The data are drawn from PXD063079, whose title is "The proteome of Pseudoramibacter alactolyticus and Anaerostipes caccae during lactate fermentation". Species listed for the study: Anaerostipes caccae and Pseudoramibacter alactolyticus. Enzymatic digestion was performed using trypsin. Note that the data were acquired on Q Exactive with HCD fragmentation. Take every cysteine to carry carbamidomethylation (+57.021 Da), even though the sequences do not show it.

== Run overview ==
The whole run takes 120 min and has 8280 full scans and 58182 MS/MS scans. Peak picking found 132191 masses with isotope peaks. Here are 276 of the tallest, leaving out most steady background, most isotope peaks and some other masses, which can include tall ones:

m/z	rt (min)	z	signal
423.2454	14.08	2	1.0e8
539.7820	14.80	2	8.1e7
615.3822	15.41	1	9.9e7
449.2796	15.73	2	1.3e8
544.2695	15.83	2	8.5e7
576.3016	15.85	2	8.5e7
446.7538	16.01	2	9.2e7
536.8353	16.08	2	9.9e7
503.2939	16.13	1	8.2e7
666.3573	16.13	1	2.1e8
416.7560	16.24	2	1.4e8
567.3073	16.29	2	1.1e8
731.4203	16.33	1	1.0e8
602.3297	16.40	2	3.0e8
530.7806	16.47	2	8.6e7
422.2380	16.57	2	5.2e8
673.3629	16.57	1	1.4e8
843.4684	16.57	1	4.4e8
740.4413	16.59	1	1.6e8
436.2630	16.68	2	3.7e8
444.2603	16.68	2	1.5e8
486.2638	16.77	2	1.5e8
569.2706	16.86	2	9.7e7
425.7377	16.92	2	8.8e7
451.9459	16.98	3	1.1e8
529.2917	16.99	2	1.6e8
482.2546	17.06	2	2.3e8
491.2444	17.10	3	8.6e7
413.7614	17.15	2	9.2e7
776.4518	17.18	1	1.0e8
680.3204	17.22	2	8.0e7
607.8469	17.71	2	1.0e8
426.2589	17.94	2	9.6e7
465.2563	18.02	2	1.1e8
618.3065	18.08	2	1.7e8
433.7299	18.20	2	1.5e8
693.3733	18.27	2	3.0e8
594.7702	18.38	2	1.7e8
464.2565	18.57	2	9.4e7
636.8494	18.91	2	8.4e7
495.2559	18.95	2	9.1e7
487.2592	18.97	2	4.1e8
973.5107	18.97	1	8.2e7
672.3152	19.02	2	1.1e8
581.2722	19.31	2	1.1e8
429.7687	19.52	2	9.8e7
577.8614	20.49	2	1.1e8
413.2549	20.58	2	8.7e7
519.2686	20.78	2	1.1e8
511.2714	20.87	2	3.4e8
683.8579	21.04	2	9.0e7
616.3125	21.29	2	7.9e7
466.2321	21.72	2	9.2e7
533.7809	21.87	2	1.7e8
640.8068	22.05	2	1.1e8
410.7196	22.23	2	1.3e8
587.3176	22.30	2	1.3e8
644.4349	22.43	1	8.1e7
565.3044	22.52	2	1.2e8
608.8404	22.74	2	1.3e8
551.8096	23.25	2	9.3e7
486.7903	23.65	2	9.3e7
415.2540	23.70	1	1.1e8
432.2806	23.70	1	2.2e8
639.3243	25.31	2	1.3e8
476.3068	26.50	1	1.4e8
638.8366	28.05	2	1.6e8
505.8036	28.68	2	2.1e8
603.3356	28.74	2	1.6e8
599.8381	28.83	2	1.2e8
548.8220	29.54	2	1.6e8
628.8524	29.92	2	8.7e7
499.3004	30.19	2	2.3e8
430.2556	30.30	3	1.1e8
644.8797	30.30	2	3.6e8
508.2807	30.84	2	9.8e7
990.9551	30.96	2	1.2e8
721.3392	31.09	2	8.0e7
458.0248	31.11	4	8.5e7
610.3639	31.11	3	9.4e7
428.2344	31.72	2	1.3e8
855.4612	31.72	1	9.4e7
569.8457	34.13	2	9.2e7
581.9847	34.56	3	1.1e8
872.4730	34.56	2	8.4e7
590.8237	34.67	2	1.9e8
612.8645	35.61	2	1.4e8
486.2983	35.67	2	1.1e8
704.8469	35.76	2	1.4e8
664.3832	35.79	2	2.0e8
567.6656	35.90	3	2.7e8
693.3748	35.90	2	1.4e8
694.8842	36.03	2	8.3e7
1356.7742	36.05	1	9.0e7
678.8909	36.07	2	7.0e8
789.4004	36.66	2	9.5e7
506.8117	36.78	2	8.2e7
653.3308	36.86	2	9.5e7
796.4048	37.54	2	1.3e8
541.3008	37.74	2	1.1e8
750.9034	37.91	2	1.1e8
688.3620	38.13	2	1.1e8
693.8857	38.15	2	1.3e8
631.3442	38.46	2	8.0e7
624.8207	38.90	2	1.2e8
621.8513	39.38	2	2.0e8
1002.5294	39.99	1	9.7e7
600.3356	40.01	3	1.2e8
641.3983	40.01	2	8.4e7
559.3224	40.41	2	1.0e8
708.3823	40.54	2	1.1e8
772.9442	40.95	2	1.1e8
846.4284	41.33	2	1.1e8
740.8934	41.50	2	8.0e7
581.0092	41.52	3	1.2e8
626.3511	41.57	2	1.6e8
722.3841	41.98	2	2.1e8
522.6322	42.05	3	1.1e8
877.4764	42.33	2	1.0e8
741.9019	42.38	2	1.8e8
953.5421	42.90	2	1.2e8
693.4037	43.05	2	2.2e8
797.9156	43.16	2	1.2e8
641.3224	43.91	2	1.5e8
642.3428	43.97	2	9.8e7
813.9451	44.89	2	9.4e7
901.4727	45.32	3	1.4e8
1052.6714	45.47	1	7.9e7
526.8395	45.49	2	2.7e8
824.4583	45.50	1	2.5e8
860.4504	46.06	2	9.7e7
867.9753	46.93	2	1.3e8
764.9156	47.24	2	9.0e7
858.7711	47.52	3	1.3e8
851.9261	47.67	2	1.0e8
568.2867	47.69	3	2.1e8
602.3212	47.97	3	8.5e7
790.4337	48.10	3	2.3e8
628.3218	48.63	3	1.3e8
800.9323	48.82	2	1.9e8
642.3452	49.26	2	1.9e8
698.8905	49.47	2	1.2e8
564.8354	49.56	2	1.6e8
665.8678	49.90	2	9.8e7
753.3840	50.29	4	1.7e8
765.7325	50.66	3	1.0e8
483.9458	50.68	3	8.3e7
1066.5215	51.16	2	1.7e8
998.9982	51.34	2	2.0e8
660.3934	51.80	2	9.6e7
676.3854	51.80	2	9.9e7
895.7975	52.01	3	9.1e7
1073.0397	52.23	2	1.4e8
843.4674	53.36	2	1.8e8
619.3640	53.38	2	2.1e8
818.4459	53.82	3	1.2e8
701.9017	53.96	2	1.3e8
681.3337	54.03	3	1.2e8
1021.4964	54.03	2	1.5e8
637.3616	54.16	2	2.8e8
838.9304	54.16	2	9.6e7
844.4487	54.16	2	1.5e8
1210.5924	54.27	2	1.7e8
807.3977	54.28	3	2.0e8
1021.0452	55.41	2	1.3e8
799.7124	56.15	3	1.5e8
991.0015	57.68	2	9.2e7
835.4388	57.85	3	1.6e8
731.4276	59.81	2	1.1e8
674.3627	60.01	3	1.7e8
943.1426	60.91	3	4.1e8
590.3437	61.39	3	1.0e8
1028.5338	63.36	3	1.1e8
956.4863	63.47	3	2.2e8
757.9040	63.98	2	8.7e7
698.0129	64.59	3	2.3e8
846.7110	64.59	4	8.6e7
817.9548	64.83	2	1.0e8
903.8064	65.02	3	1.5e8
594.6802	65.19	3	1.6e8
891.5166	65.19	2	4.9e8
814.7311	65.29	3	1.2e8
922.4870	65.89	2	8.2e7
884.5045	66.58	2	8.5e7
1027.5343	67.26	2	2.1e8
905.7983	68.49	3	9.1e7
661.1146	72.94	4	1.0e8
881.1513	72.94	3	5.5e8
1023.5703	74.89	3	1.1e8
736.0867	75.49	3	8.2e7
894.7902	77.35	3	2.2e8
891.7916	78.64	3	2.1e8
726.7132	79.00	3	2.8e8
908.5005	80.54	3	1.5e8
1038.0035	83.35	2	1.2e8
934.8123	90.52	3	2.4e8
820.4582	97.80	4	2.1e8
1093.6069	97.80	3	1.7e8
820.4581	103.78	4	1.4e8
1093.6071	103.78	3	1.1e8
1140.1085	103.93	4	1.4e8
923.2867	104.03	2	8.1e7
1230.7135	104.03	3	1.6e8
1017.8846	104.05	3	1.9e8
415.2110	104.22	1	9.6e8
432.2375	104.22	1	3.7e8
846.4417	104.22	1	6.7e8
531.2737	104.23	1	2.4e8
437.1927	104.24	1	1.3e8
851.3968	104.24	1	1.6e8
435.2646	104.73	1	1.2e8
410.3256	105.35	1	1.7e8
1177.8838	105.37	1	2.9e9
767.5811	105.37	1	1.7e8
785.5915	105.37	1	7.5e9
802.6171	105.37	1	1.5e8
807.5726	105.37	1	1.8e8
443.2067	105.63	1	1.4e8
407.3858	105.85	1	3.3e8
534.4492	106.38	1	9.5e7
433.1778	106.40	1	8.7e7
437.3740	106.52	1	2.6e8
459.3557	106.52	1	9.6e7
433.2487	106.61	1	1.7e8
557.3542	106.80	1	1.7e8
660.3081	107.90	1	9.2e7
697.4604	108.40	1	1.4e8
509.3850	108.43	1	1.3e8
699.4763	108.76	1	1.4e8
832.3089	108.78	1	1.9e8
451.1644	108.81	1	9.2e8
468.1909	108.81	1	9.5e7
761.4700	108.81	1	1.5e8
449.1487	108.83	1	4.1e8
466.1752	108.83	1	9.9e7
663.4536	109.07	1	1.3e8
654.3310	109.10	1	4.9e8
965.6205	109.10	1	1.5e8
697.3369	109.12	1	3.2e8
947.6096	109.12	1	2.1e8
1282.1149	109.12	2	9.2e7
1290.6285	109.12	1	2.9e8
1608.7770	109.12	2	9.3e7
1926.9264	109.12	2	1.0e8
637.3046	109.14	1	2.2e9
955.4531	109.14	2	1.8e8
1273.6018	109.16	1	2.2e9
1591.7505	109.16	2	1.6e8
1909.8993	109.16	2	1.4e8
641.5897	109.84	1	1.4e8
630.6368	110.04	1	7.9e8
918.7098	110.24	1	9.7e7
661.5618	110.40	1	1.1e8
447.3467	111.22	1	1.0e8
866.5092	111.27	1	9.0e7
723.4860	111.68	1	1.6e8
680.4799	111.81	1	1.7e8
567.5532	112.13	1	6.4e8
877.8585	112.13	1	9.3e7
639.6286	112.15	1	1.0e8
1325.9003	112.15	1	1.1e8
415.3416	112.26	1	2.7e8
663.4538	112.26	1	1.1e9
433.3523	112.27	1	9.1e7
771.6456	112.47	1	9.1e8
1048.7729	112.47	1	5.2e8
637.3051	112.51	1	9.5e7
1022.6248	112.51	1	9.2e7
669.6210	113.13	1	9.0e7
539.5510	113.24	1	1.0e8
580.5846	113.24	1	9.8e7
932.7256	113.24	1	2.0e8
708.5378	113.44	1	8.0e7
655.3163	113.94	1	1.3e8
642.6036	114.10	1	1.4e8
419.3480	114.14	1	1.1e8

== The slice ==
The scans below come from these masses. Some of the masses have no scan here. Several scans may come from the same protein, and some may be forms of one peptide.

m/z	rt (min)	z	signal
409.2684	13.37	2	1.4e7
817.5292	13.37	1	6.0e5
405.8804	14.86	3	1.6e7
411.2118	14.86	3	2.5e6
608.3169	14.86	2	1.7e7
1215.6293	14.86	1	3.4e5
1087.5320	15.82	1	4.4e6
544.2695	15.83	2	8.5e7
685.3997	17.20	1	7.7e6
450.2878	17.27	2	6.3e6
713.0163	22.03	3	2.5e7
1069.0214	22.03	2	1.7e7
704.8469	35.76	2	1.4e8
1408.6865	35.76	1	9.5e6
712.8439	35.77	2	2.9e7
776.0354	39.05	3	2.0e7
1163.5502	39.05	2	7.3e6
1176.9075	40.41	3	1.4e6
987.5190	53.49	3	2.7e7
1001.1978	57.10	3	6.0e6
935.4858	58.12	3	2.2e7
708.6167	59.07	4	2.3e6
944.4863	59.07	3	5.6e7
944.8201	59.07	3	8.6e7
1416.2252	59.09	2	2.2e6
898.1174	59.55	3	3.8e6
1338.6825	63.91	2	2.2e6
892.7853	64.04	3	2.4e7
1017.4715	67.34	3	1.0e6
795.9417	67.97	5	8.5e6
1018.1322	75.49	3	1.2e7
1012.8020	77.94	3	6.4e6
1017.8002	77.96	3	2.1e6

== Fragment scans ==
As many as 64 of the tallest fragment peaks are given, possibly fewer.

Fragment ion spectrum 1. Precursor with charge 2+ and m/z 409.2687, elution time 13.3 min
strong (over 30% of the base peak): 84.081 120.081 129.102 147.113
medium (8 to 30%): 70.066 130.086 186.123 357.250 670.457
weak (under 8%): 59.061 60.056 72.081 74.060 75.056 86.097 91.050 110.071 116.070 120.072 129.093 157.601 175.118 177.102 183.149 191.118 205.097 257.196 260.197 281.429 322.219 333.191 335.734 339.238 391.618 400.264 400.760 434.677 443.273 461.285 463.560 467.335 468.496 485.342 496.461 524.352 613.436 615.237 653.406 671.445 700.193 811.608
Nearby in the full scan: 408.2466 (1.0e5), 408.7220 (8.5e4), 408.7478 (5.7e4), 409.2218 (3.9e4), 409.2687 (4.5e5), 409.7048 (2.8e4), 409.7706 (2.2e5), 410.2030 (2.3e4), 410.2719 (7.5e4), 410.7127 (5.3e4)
Possible peptides:
* FGKKPIK (0.99)
Protein: Pyruvate:ferredoxin oxidoreductase (nifJ, E6MEU9)
Fragment assignments:
147.11,y1
260.20,y2
357.25,y3
485.34,y4
613.44,y5
670.46,y6
335.73,y6²⁺
205.10,b2
333.19,b3
461.29,b4
129.10,y1-H2O
130.09,y1-NH3
339.24,y3-H2O
467.34,y4-H2O
443.27,b4-H2O
653.41,b6-H2O
177.10,a2
400.26,p-H2O²⁺
400.76,p-NH3²⁺
186.12,internal GK
257.20,internal KK
70.07,immonium P
84.08,immonium K-NH3
86.10,immonium L/I
120.08,immonium F

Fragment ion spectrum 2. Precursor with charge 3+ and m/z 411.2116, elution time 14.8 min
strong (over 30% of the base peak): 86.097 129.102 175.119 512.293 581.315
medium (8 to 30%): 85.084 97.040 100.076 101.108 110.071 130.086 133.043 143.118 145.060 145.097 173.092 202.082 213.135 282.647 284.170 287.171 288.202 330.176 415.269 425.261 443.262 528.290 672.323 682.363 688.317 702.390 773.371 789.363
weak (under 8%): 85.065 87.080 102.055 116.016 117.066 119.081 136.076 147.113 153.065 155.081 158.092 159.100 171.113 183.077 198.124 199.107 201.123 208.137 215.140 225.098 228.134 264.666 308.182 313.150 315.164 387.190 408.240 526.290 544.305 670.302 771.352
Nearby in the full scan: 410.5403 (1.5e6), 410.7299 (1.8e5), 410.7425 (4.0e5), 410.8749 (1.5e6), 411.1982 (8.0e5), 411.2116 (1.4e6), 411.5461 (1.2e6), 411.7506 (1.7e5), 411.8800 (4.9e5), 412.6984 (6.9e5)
Possible peptides: unidentified

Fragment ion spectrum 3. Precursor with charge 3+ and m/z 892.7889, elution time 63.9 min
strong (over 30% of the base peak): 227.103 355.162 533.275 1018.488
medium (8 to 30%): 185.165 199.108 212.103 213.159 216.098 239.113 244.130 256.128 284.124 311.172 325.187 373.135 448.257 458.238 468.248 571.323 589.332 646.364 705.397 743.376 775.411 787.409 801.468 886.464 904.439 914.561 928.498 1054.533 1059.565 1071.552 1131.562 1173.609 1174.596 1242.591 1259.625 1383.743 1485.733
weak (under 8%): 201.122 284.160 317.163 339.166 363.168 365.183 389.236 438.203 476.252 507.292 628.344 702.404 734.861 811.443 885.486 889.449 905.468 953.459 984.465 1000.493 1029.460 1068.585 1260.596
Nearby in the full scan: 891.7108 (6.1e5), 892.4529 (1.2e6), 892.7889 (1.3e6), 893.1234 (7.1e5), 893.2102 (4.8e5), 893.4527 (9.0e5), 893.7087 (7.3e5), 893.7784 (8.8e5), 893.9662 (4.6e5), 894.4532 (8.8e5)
Possible peptides:
* GGTFLLNTVWTPEQINEELPASMK with an M+1 precursor (0.95)
Protein: Pyruvate:ferredoxin oxidoreductase (nifJ, E6MEU9)
Fragment assignments:
365.18,y3
533.28,y5
646.36,y6
775.41,y7
904.44,y8
1018.49,y9
1131.56,y10
1259.63,y11
1485.73,y13
743.38,y13²⁺
216.10,b3
363.17,b4
476.25,b5
589.33,b6
628.34,y6-H2O
1000.49,y9-H2O
1242.59,y11-NH3
734.86,y13-NH3²⁺
458.24,b5-H2O
571.32,b6-H2O
787.41,b8-NH3
885.49,b9-H2O
1071.55,b10-H2O
1173.61,b11-NH3
448.26,a5
886.46,p-H2O³⁺
199.11,internal TP
201.12,internal TV
227.10,internal PE
256.13,internal PAS
355.16,internal PEQ
373.14,internal NEE
468.25,internal PEQI

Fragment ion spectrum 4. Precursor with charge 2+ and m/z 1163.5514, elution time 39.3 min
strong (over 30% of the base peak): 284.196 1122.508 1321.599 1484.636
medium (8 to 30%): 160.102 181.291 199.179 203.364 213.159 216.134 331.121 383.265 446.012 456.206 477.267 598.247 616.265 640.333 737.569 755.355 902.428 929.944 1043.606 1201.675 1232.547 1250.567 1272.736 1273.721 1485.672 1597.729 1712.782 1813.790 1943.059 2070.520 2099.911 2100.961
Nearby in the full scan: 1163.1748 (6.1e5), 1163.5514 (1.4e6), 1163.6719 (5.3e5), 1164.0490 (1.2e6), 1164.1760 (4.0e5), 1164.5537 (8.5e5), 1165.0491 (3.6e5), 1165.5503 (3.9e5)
Possible peptides:
* IIGDNTDLYAQGYFDYDSKK (0.99)
Protein: Pyruvate:ferredoxin oxidoreductase (nifJ, E6MEU9)
Fragment assignments:
477.27,y4
640.33,y5
755.36,y6
902.43,y7
1122.51,y9
1250.57,y10
1321.60,y11
1597.73,y13
1712.78,y14
2099.91,y18
284.20,b3
1232.55,y10-H2O
199.18,a2
216.13,internal SK
331.12,internal DNT

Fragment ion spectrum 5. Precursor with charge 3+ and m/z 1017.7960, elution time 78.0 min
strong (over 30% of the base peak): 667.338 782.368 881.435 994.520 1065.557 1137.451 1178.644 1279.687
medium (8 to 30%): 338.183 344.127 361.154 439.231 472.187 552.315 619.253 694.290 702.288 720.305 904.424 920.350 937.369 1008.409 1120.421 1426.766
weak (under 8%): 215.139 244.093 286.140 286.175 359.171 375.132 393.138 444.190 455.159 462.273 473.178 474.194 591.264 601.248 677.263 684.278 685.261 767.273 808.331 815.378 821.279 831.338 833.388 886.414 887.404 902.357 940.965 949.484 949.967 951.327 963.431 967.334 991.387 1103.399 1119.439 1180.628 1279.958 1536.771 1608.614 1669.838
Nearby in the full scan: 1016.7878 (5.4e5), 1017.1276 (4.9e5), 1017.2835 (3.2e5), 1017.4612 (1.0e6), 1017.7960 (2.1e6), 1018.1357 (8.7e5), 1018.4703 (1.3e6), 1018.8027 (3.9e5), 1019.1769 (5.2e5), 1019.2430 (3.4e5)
Possible peptides:
* AVYDNMNEAEPM(+15.99)DQFTLAIVDDLTYR with an M+1 precursor (0.85)
* AVYDNMNEAEP(+15.99)MDQFTLAIVDDLTYR with an M+1 precursor (0.10)
The doubt is over which residue is modified.
Protein: Pyruvate:ferredoxin oxidoreductase (nifJ, E6MEU9)
Fragment assignments (first sequence):
338.18,y2
439.23,y3
552.32,y4
667.34,y5
782.37,y6
881.44,y7
994.52,y8
1065.56,y9
1178.64,y10
1279.69,y11
1426.77,y12
1669.84,y14
694.29,b6
808.33,b7
937.37,b8
1008.41,b9
1137.45,b10
677.26,b6-NH3
920.35,b8-NH3
991.39,b9-NH3
1119.44,b10-H2O
1120.42,b10-NH3
215.14,internal TL
244.09,internal NE
286.18,internal TLA
375.13,internal MNE
393.14,internal YDN

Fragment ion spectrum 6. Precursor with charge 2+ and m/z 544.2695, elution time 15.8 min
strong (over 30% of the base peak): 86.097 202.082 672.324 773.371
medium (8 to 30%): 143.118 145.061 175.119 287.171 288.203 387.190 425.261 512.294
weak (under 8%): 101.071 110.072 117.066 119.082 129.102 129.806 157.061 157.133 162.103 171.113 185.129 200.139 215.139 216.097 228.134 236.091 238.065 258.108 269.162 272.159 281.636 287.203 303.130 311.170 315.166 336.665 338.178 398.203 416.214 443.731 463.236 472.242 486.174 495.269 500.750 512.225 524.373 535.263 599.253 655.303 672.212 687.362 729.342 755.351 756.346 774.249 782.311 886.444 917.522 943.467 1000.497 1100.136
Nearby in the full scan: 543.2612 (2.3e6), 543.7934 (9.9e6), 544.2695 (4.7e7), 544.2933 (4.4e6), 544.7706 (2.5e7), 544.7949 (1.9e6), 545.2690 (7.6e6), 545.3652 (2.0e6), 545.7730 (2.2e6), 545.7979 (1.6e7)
Possible peptides:
* SGGITCSHLR (0.99)
Protein: Pyruvate:ferredoxin oxidoreductase (nifJ, E6MEU9)
Fragment assignments:
175.12,y1
288.20,y2
425.26,y3
512.29,y4
672.32,y5
336.67,y5²⁺
773.37,y6
387.19,y6²⁺
443.73,y7²⁺
943.47,y8
472.24,y8²⁺
1000.50,y9
500.75,y9²⁺
145.06,b2
202.08,b3
315.17,b4
416.21,b5
495.27,y4-NH3
655.30,y5-NH3
756.35,y6-NH3
463.24,y8-H2O²⁺
398.20,b5-H2O
117.07,a2
287.17,a4
535.26,p-H2O²⁺
143.12,internal GI-CO
171.11,internal GI
215.14,internal IT
228.13,internal GGI
272.16,internal GIT
486.17,internal TCSH
86.10,immonium L/I
110.07,immonium H

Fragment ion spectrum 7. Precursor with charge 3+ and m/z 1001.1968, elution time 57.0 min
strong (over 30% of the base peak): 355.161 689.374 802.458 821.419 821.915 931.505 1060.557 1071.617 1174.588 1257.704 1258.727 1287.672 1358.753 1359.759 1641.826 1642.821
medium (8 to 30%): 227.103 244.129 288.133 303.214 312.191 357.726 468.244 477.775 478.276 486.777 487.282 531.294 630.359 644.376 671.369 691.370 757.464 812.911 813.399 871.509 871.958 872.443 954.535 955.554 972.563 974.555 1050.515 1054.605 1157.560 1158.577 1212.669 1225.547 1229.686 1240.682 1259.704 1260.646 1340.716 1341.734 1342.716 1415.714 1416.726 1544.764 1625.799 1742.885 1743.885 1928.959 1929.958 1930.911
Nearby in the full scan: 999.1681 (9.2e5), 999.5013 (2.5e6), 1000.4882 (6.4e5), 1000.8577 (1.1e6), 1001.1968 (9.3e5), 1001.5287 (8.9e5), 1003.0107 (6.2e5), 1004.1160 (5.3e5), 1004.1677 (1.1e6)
Possible peptides:
* K(+42.01)GGTFLLNTVWTPEQINEELPASMKR (0.85)
* (+42.01)-KGGTFLLNTVWTPEQINEELPASMKR (0.05)
The doubt is over which residue is modified.
Protein: Pyruvate:ferredoxin oxidoreductase (nifJ, E6MEU9)
Fragment assignments (first sequence):
303.21,y2
689.37,y6
802.46,y7
931.51,y8
1060.56,y9
1174.59,y10
1287.67,y11
1415.71,y12
1544.76,y13
1641.83,y14
821.42,y14²⁺
1742.89,y15
871.96,y15²⁺
1928.96,y16
671.37,y6-H2O
1157.56,y10-NH3
812.91,y14-NH3²⁺
1342.72,b12-H2O
355.16,internal PEQ
468.24,internal PEQI
821.92,y14²⁺ M+1
1416.73,y12 M+1
1642.82,y14 M+1
1743.89,y15 M+1
1929.96,y16 M+1

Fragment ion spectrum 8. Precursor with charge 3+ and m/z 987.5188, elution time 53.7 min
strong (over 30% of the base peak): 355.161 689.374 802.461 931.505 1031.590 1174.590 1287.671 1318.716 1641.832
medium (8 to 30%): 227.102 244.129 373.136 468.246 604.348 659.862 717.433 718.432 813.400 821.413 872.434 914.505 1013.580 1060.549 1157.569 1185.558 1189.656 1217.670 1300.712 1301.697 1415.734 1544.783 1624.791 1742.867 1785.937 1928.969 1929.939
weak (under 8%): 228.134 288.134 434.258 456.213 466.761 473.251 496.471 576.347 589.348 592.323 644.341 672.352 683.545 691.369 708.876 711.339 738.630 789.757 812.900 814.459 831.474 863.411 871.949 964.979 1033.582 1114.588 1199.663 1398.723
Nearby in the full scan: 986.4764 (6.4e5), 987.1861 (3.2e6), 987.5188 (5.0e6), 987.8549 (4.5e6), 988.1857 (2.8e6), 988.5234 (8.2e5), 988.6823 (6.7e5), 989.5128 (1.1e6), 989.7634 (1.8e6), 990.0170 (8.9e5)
Possible peptides:
* KGGTFLLNTVWTPEQINEELPASMKR with an M+1 precursor (0.99)
Protein: Pyruvate:ferredoxin oxidoreductase (nifJ, E6MEU9)
Fragment assignments:
434.26,y3
592.32,y5
689.37,y6
802.46,y7
931.51,y8
1060.55,y9
1174.59,y10
1287.67,y11
644.34,y11²⁺
1415.73,y12
1641.83,y14
821.41,y14²⁺
1742.87,y15
871.95,y15²⁺
1928.97,y16
964.98,y16²⁺
604.35,b6
717.43,b7
831.47,b8
466.76,b9²⁺
1031.59,b10
1217.67,b11
1318.72,b12
659.86,b12²⁺
1785.94,b16
672.35,y6-NH3
1157.57,y10-NH3
1624.79,y14-NH3
812.90,y14-NH3²⁺
473.25,b5-H2O
814.46,b8-NH3
914.51,b9-H2O
1013.58,b10-H2O
1199.66,b11-H2O
1300.71,b12-H2O
1301.70,b12-NH3
1398.72,b13-NH3
576.35,a6
227.10,internal PE
228.13,internal LN
288.13,internal WT
355.16,internal PEQ
373.14,internal NEE
456.21,internal TPEQ
468.25,internal PEQI
718.43,b7 M+1
813.40,y14-NH3²⁺ M+1

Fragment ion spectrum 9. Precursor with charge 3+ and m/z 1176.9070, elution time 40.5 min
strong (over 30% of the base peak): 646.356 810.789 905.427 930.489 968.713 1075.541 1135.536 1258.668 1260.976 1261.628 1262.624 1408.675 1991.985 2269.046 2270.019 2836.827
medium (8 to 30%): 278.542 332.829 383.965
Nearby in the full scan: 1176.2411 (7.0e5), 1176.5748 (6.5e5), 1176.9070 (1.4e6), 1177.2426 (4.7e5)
Possible peptides:
* SLETKEEINTIPEGTTSCKFWGLGSDGTVGANK with an M+2 precursor (0.60)
* none of these (0.40)
Protein: Pyruvate:ferredoxin oxidoreductase (nifJ, E6MEU9), if the peptide is right
Fragment assignments:
646.36,y7
905.43,y10
1075.54,y12
1261.63,y13
1408.68,y14
2269.05,y22
930.49,b8
1258.67,b11
1262.62,y13 M+1

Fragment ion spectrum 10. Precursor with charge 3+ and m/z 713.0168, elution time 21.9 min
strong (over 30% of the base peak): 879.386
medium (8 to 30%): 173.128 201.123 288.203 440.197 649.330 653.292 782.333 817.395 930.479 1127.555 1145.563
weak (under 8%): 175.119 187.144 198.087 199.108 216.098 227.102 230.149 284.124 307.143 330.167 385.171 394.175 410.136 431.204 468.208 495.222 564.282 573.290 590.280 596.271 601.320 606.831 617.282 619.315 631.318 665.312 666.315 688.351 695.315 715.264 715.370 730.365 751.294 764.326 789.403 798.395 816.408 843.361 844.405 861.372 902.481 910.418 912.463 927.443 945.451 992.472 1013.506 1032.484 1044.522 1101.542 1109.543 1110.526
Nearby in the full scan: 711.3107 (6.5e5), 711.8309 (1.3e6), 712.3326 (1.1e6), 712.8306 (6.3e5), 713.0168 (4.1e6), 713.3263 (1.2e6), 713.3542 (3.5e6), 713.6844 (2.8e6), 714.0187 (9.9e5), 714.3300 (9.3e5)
Possible peptides:
* SLETKEEINTIPEGTTSCK (0.99)
Protein: Pyruvate:ferredoxin oxidoreductase (nifJ, E6MEU9)
Fragment assignments:
307.14,y2
394.18,y3
495.22,y4
596.27,y5
653.29,y6
782.33,y7
879.39,y8
440.20,y8²⁺
992.47,y9
201.12,b2
330.17,b3
688.35,b6
817.40,b7
930.48,b8
1044.52,b9
1145.56,b10
573.29,b10²⁺
764.33,y7-H2O
861.37,y8-H2O
912.46,b8-H2O
1127.56,b10-H2O
564.28,b10-H2O²⁺
173.13,a2
789.40,a7
902.48,a8
198.09,internal NT-H2O
199.11,internal PE-CO
216.10,internal NT
227.10,internal PE
230.15,internal TK
284.12,internal PEG
385.17,internal PEGT

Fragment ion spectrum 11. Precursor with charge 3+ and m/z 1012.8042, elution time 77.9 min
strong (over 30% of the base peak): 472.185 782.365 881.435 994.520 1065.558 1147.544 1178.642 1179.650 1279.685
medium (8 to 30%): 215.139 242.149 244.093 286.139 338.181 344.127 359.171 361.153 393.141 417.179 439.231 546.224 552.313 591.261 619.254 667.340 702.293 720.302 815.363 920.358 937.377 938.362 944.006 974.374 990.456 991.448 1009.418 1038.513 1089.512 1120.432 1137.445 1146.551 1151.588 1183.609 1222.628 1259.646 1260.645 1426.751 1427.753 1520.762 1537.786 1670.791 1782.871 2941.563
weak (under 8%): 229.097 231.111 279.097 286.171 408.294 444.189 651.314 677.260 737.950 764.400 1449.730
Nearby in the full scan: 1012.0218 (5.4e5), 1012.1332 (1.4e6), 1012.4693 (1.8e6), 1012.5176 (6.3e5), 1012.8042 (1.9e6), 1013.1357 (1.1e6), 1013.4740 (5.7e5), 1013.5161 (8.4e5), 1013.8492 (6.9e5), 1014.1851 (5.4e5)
Possible peptides:
* AVYDNMNEAEPMDQFTLAIVDDLTYR with an M+2 precursor (0.98)
Protein: Pyruvate:ferredoxin oxidoreductase (nifJ, E6MEU9)
Fragment assignments:
338.18,y2
439.23,y3
552.31,y4
667.34,y5
782.37,y6
881.44,y7
994.52,y8
1065.56,y9
1178.64,y10
1279.69,y11
1426.75,y12
937.38,b8
1137.45,b10
1537.79,y13-NH3
1782.87,y15-H2O
546.22,b5-NH3
677.26,b6-NH3
920.36,b8-NH3
1120.43,b10-NH3
215.14,internal TL
244.09,internal NE
279.10,internal YD
344.13,internal PMD
393.14,internal YDN
472.19,internal PMDQ
619.25,internal PMDQF
720.30,internal PMDQFT
1179.65,y10 M+1
1427.75,y12 M+1

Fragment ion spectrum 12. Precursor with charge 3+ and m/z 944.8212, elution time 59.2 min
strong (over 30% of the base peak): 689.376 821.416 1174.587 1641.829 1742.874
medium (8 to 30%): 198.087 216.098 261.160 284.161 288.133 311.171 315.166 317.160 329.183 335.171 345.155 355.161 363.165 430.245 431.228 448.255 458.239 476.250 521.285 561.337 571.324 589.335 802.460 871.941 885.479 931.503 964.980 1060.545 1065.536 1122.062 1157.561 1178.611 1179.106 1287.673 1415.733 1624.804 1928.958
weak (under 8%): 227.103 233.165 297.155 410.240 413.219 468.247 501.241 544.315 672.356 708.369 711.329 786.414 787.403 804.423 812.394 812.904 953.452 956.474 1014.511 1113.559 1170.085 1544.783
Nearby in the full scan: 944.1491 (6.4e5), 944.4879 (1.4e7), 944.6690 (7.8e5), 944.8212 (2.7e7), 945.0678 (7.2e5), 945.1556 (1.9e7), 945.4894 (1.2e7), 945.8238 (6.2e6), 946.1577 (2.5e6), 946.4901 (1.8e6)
Possible peptides:
* GGTFLLNTVWTPEQINEELPASMKR with an M+1 precursor (0.99)
Protein: Pyruvate:ferredoxin oxidoreductase (nifJ, E6MEU9)
Fragment assignments:
521.29,y4
689.38,y6
802.46,y7
931.50,y8
1060.55,y9
1174.59,y10
1415.73,y12
708.37,y12²⁺
1641.83,y14
821.42,y14²⁺
1742.87,y15
871.94,y15²⁺
1928.96,y16
964.98,y16²⁺
1014.51,y17²⁺
1122.06,y19²⁺
1178.61,y20²⁺
216.10,b3
363.17,b4
476.25,b5
589.34,b6
804.42,b8
1287.67,b12
1544.78,b14
1157.56,y10-NH3
1624.80,y14-NH3
812.90,y14-NH3²⁺
956.47,y16-NH3²⁺
1170.09,y20-NH3²⁺
198.09,b3-H2O
345.16,b4-H2O
458.24,b5-H2O
571.32,b6-H2O
786.41,b8-H2O
787.40,b8-NH3
885.48,b9-H2O
335.17,a4
448.26,a5
561.34,a6
227.10,internal PE
233.17,internal FL-CO
261.16,internal FL
288.13,internal WT
297.16,internal NTV-H2O
311.17,internal LNT-H2O
315.17,internal NTV
329.18,internal LNT
355.16,internal PEQ
468.25,internal PEQI
501.24,internal NTVW
711.33,internal PEQINE
1179.11,y20²⁺ M+1

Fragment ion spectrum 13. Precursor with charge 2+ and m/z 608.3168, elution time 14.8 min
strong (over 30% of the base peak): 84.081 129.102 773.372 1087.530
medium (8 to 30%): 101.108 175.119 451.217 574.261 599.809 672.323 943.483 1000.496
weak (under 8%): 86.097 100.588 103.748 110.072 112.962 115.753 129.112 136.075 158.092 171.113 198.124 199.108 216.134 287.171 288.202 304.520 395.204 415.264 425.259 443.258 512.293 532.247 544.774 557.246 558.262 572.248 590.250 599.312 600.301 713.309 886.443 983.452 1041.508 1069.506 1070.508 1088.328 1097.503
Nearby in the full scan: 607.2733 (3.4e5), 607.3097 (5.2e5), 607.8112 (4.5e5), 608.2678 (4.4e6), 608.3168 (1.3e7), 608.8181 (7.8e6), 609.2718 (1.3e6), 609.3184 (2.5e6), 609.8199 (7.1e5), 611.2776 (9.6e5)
Against scan 6, this peptide measures about 128.09 Da heavier. The peaks in common include scan 6's y1, y2, y3, y4, y5, y6, y8 and y9. Shifted by that mass: that scan's b4 to 443.26 (b5 here).
Possible peptides:
* KSGGITCSHLR (0.99)
Protein: Pyruvate:ferredoxin oxidoreductase (nifJ, E6MEU9)
Fragment assignments:
175.12,y1
288.20,y2
425.26,y3
512.29,y4
672.32,y5
773.37,y6
886.44,y7
943.48,y8
1000.50,y9
1087.53,y10
216.13,b2
443.26,b5
1041.51,b10
158.09,y1-NH3
1069.51,y10-H2O
1070.51,y10-NH3
198.12,b2-H2O
199.11,b2-NH3
101.11,a1
415.26,a5
599.31,p-H2O²⁺
599.81,p-NH3²⁺
171.11,internal GI
84.08,immonium K-NH3
86.10,immonium L/I
110.07,immonium H
129.11,immonium R

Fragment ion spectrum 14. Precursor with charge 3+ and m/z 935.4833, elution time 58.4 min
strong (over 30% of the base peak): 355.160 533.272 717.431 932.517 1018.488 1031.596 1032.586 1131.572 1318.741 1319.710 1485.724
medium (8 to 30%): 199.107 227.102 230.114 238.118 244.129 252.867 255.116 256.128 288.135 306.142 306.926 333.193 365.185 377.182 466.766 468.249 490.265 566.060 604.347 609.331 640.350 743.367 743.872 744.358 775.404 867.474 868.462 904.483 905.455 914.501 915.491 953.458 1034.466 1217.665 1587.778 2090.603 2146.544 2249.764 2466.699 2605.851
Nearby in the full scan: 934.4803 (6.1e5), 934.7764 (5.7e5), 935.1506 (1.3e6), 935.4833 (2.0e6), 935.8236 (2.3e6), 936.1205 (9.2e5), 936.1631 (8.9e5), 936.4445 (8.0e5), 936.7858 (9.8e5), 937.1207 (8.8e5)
Possible peptides:
* KGGTFLLNTVWTPEQINEELPASMK with an M+1 precursor (0.90)
Protein: Pyruvate:ferredoxin oxidoreductase (nifJ, E6MEU9)
Fragment assignments:
365.19,y3
533.27,y5
775.40,y7
1018.49,y9
1131.57,y10
1485.72,y13
743.37,y13²⁺
604.35,b6
717.43,b7
932.52,b9
466.77,b9²⁺
1031.60,b10
1217.67,b11
609.33,b11²⁺
914.50,b9-H2O
915.49,b9-NH3
199.11,internal TP
227.10,internal PE
238.12,internal PAS-H2O
256.13,internal PAS
288.14,internal WT
306.14,internal GTF
355.16,internal PEQ
468.25,internal PEQI
743.87,y13²⁺ M+1

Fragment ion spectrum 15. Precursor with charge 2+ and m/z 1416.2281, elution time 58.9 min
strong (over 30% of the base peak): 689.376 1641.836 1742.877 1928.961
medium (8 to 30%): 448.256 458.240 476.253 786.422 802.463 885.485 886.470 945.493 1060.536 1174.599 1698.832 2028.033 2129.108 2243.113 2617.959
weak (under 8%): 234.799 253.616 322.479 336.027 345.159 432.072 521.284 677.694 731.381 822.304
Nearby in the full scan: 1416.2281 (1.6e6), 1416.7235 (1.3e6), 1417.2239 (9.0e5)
Relative to scan 7, this peptide measures about 170.13 Da lighter. Shared peaks include that scan's y6, y7, y9, y10, y14, y15 and y16.
Possible peptides:
* GGTFLLNTVWTPEQINEELPASMKR (0.99)
Protein: Pyruvate:ferredoxin oxidoreductase (nifJ, E6MEU9)
Fragment assignments:
521.28,y4
689.38,y6
802.46,y7
1060.54,y9
1174.60,y10
1641.84,y14
1742.88,y15
1928.96,y16
2028.03,y17
2129.11,y18
2243.11,y19
476.25,b5
345.16,b4-H2O
458.24,b5-H2O
786.42,b8-H2O
885.49,b9-H2O
886.47,b9-NH3
448.26,a5

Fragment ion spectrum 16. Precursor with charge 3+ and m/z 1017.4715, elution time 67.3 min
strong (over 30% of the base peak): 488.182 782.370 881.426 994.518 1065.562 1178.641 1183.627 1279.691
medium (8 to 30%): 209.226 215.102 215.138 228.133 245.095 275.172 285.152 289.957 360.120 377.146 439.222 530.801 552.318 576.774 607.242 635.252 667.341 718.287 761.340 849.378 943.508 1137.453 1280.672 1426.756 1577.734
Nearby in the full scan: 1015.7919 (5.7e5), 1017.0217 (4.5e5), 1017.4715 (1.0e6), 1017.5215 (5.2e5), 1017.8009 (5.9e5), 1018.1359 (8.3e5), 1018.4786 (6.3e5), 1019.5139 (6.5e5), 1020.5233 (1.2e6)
Possible peptides:
* AVYDNMNEAEPM(+15.99)DQFTLAIVDDLTYR (0.85)
* none of these (0.15)
Protein: Pyruvate:ferredoxin oxidoreductase (nifJ, E6MEU9)
Fragment assignments:
552.32,y4
667.34,y5
782.37,y6
881.43,y7
994.52,y8
1065.56,y9
1178.64,y10
1279.69,y11
1426.76,y12
1137.45,b10
215.10,internal VD
215.14,internal TL
245.10,internal PM(+15.99)
360.12,internal PM(+15.99)D
488.18,internal PM(+15.99)DQ
635.25,internal PM(+15.99)DQF

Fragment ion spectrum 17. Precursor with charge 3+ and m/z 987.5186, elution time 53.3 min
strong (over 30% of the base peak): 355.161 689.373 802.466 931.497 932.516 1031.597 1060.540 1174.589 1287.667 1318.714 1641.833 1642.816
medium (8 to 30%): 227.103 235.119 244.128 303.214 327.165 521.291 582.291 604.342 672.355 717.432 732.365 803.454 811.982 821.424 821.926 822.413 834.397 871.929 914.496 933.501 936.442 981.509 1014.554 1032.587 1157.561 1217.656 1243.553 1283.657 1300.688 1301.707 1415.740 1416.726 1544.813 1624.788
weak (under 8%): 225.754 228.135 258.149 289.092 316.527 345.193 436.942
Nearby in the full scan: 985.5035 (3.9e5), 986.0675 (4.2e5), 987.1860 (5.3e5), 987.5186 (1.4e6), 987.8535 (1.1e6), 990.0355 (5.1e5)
Possible peptides:
* KGGTFLLNTVWTPEQINEELPASMKR with an M+1 precursor (0.99)
Protein: Pyruvate:ferredoxin oxidoreductase (nifJ, E6MEU9)
Fragment assignments:
303.21,y2
521.29,y4
689.37,y6
345.19,y6²⁺
802.47,y7
931.50,y8
1060.54,y9
1174.59,y10
1287.67,y11
1641.83,y14
821.42,y14²⁺
871.93,y15²⁺
604.34,b6
717.43,b7
932.52,b9
1031.60,b10
1217.66,b11
1318.71,b12
1415.74,b13
1544.81,b14
672.36,y6-NH3
1157.56,y10-NH3
1624.79,y14-NH3
327.17,b4-NH3
914.50,b9-H2O
1014.55,b10-NH3
1300.69,b12-H2O
1301.71,b12-NH3
981.51,p-NH3³⁺
227.10,internal PE
228.14,internal LN
355.16,internal PEQ
582.29,internal PEQIN
821.93,y14²⁺ M+1

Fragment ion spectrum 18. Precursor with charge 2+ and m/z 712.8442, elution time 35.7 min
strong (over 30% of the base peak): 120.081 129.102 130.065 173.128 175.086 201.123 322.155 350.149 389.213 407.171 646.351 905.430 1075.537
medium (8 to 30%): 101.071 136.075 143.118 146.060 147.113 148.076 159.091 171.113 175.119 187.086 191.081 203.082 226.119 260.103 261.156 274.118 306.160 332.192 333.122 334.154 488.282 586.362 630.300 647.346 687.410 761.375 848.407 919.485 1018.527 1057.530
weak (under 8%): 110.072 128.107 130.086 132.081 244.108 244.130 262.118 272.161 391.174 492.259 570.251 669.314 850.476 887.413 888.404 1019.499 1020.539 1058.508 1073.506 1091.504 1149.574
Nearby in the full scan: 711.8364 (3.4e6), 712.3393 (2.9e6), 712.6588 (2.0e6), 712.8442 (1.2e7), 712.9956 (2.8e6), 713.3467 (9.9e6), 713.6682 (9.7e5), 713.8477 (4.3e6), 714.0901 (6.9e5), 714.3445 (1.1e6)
Possible peptides:
* FW(+15.99)GLGSDGTVGANK (0.75)
* none of these (0.25)
Protein: Pyruvate:ferredoxin oxidoreductase (nifJ, E6MEU9), if the peptide is right
Fragment assignments:
147.11,y1
261.16,y2
332.19,y3
389.21,y4
488.28,y5
646.35,y7
761.38,y8
848.41,y9
905.43,y10
1075.54,y12
350.15,b2
407.17,b3
129.10,y1-H2O
130.09,y1-NH3
244.13,y2-NH3
887.41,y10-H2O
888.40,y10-NH3
1057.53,y12-H2O
1058.51,y12-NH3
630.30,y13-H2O²⁺
322.16,a2
143.12,internal GL-CO
171.11,internal GL
173.13,internal TV-CO
201.12,internal TV
260.10,internal W(+15.99)G
120.08,immonium F
159.09,immonium W

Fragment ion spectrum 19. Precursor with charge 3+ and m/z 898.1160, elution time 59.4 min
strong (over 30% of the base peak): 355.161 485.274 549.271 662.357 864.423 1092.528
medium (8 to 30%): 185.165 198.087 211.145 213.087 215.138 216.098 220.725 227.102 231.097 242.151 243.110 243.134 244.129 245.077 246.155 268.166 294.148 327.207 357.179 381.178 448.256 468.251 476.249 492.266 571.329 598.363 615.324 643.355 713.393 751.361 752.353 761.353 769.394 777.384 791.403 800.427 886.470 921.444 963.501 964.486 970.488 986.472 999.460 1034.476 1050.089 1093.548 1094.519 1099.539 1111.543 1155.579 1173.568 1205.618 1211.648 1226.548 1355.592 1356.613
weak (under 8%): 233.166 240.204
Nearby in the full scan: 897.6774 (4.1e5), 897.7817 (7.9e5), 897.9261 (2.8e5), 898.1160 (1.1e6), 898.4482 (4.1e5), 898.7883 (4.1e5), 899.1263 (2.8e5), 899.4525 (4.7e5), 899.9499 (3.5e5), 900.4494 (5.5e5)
Possible peptides:
* GGTFLLNTVWTPEQINEELPASM(+15.99)K with an M+1 precursor (0.50)
* GGTFLLN(+0.98)TVWTPEQINEELPASM(+15.99)K (0.40)
The 1 Da shift has two readings: isotope or deamidation.
Protein: Pyruvate:ferredoxin oxidoreductase (nifJ, E6MEU9)
Fragment assignments (first sequence):
294.15,y2
381.18,y3
549.27,y5
662.36,y6
791.40,y7
1034.48,y9
751.36,y13²⁺
216.10,b3
476.25,b5
485.27,y5-CH4SO
970.49,y9-CH4SO
986.47,y17-NH3²⁺
1099.54,y19-H2O²⁺
198.09,b3-H2O
571.33,b6-H2O
886.47,b9-NH3
448.26,a5
355.16,internal PEQ
357.18,internal INE

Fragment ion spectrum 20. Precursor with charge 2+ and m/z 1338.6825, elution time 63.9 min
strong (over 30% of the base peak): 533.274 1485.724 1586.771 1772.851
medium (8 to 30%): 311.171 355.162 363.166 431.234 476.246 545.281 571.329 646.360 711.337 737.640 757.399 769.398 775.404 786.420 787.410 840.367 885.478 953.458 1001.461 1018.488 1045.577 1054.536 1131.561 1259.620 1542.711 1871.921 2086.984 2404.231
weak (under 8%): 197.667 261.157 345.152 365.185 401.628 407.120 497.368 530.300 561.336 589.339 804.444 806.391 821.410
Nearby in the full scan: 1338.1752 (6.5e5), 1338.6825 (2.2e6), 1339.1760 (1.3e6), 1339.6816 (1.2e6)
Possible peptides:
* GGTFLLNTVWTPEQINEELPASMK with an M+1 precursor (0.99)
Protein: Pyruvate:ferredoxin oxidoreductase (nifJ, E6MEU9)
Fragment assignments:
365.19,y3
533.27,y5
646.36,y6
775.40,y7
1018.49,y9
1131.56,y10
1259.62,y11
1485.72,y13
1586.77,y14
1772.85,y15
1871.92,y16
2086.98,y18
363.17,b4
476.25,b5
589.34,b6
757.40,y7-H2O
1001.46,y9-NH3
345.15,b4-H2O
571.33,b6-H2O
786.42,b8-H2O
885.48,b9-H2O
561.34,a6
261.16,internal FL
355.16,internal PEQ

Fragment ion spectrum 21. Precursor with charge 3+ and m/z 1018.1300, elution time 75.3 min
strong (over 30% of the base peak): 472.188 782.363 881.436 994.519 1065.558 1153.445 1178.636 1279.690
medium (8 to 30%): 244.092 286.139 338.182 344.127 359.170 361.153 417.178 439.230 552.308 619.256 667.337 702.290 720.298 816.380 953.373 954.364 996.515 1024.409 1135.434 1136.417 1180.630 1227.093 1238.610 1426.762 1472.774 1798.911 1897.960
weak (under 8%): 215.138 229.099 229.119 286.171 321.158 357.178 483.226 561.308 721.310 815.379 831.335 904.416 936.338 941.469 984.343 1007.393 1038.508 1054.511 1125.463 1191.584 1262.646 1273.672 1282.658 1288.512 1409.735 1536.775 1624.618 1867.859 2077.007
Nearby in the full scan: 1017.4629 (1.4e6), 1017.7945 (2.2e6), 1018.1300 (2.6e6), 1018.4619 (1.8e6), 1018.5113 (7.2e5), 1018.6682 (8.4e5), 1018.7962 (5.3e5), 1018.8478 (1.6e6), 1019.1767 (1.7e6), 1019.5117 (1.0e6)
Possible peptides:
* AVYDNM(+15.99)NEAEPMDQFTLAIVDDLTYR with an M+2 precursor (0.98)
Protein: Pyruvate:ferredoxin oxidoreductase (nifJ, E6MEU9)
Fragment assignments:
338.18,y2
439.23,y3
552.31,y4
667.34,y5
782.36,y6
881.44,y7
994.52,y8
1065.56,y9
1178.64,y10
1279.69,y11
1426.76,y12
1897.96,y16
953.37,b8
1024.41,b9
1153.45,b10
1624.62,b14
321.16,y2-NH3
1262.65,y11-NH3
1409.74,y12-NH3
1536.78,y13-H2O
936.34,b8-NH3
1007.39,b9-NH3
1135.43,b10-H2O
1136.42,b10-NH3
215.14,internal TL
229.10,internal PM
229.12,internal DL
244.09,internal NE
344.13,internal PMD
472.19,internal PMDQ
619.26,internal PMDQF
720.30,internal PMDQFT

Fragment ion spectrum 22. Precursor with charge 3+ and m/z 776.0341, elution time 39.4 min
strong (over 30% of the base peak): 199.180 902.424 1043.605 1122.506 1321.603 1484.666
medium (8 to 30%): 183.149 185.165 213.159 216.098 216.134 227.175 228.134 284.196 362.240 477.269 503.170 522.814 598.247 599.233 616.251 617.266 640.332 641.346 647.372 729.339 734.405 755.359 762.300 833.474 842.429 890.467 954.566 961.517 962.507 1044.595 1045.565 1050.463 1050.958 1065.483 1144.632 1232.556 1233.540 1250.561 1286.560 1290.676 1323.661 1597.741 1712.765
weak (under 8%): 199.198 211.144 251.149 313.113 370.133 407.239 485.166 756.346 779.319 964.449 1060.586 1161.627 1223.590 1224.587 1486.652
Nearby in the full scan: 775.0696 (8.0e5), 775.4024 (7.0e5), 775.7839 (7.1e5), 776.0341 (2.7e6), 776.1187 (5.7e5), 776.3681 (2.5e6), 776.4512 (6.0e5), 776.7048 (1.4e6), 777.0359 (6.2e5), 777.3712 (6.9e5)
The same neutral mass as scan 4, at another charge and at about the same time. Recurring here: that scan's y5, y6, y7, y9, y10, y11, y13 and y14.
Possible peptides:
* IIGDNTDLYAQGYFDYDSKK (0.99)
Protein: Pyruvate:ferredoxin oxidoreductase (nifJ, E6MEU9)
Fragment assignments:
362.24,y3
477.27,y4
640.33,y5
755.36,y6
902.42,y7
1065.48,y8
1122.51,y9
1250.56,y10
1321.60,y11
1484.67,y12
1597.74,y13
1712.77,y14
964.45,y16²⁺
1050.46,y18²⁺
227.18,b2
284.20,b3
729.34,b7
842.43,b8
1232.56,y10-H2O
1233.54,y10-NH3
617.27,y10-NH3²⁺
199.18,a2
216.10,internal NT
216.13,internal SK
1050.96,y18²⁺ M+1

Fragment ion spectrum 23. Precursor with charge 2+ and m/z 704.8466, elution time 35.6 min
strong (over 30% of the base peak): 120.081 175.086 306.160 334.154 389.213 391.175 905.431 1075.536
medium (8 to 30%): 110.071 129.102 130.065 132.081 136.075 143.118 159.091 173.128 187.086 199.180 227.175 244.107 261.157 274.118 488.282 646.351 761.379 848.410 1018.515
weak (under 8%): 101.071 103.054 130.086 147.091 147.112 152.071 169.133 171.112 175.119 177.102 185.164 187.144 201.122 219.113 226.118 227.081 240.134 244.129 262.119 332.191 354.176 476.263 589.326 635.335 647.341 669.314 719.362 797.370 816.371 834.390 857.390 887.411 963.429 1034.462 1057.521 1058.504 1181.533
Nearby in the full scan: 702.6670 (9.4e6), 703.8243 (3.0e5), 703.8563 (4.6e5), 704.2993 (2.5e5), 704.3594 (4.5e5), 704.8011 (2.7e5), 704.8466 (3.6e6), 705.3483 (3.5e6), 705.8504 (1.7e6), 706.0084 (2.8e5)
Possible peptides:
* FWGLGSDGTVGANK (0.99)
Protein: Pyruvate:ferredoxin oxidoreductase (nifJ, E6MEU9)
Fragment assignments:
147.11,y1
261.16,y2
332.19,y3
389.21,y4
488.28,y5
589.33,y6
646.35,y7
761.38,y8
848.41,y9
905.43,y10
1018.52,y11
1075.54,y12
334.15,b2
391.18,b3
129.10,y1-H2O
130.09,y1-NH3
244.13,y2-NH3
1057.52,y12-H2O
1058.50,y12-NH3
306.16,a2
143.12,internal GL-CO
171.11,internal GL
173.13,internal TV-CO
201.12,internal TV
244.11,internal WG
120.08,immonium F
159.09,immonium W

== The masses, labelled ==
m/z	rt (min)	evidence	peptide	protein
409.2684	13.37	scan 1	FGKKPIK	nifJ
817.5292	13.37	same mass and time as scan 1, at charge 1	FGKKPIK	nifJ
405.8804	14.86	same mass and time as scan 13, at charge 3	KSGGITCSHLR	nifJ
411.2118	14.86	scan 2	unassigned	-
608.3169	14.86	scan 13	KSGGITCSHLR	nifJ
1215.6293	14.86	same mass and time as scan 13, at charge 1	KSGGITCSHLR	nifJ
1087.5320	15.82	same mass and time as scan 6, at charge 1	SGGITCSHLR	nifJ
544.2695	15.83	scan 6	SGGITCSHLR	nifJ
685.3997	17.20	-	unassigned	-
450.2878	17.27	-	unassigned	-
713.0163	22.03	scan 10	SLETKEEINTIPEGTTSCK	nifJ
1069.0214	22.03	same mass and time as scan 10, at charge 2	SLETKEEINTIPEGTTSCK	nifJ
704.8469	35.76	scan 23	FWGLGSDGTVGANK	nifJ
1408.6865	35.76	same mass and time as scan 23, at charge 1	FWGLGSDGTVGANK	nifJ
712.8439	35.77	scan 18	FW(+15.99)GLGSDGTVGANK (uncertain)	nifJ, if the peptide is right
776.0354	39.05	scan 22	IIGDNTDLYAQGYFDYDSKK	nifJ
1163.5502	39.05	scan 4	IIGDNTDLYAQGYFDYDSKK	nifJ
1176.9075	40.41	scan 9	SLETKEEINTIPEGTTSCKFWGLGSDGTVGANK with an M+2 precursor (uncertain)	nifJ, if the peptide is right
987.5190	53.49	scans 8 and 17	KGGTFLLNTVWTPEQINEELPASMKR with an M+1 precursor	nifJ
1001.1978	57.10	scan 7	K(+42.01)GGTFLLNTVWTPEQINEELPASMKR (site uncertain)	nifJ
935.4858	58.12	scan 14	KGGTFLLNTVWTPEQINEELPASMK with an M+1 precursor	nifJ
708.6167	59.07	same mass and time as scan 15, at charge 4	GGTFLLNTVWTPEQINEELPASMKR	nifJ
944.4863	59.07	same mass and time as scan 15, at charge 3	GGTFLLNTVWTPEQINEELPASMKR	nifJ
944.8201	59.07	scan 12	GGTFLLNTVWTPEQINEELPASMKR with an M+1 precursor	nifJ
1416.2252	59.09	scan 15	GGTFLLNTVWTPEQINEELPASMKR	nifJ
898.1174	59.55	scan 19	GGTFLLNTVWTPEQINEELPASM(+15.99)K with an M+1 precursor (uncertain)	nifJ
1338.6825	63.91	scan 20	GGTFLLNTVWTPEQINEELPASMK with an M+1 precursor	nifJ
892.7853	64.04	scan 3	GGTFLLNTVWTPEQINEELPASMK with an M+1 precursor	nifJ
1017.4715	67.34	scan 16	AVYDNMNEAEPM(+15.99)DQFTLAIVDDLTYR	nifJ
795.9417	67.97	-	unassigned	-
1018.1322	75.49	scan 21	AVYDNM(+15.99)NEAEPMDQFTLAIVDDLTYR with an M+2 precursor	nifJ
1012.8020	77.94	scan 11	AVYDNMNEAEPMDQFTLAIVDDLTYR with an M+2 precursor	nifJ
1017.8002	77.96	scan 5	AVYDNMNEAEPM(+15.99)DQFTLAIVDDLTYR with an M+1 precursor (site uncertain)	nifJ

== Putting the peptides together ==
- Scans 1, 3, 4, 5, 6, 7, 8, 10, 11, 12, 13, 14, 15, 16, 17, 19, 20, 21, 22 and 23: 11 peptides of Pyruvate:ferredoxin oxidoreductase (nifJ, E6MEU9). These scans cover residues 381-439, 444-480 and 510-535 of its 1175 residues. Scans 9 and 18 may belong here too.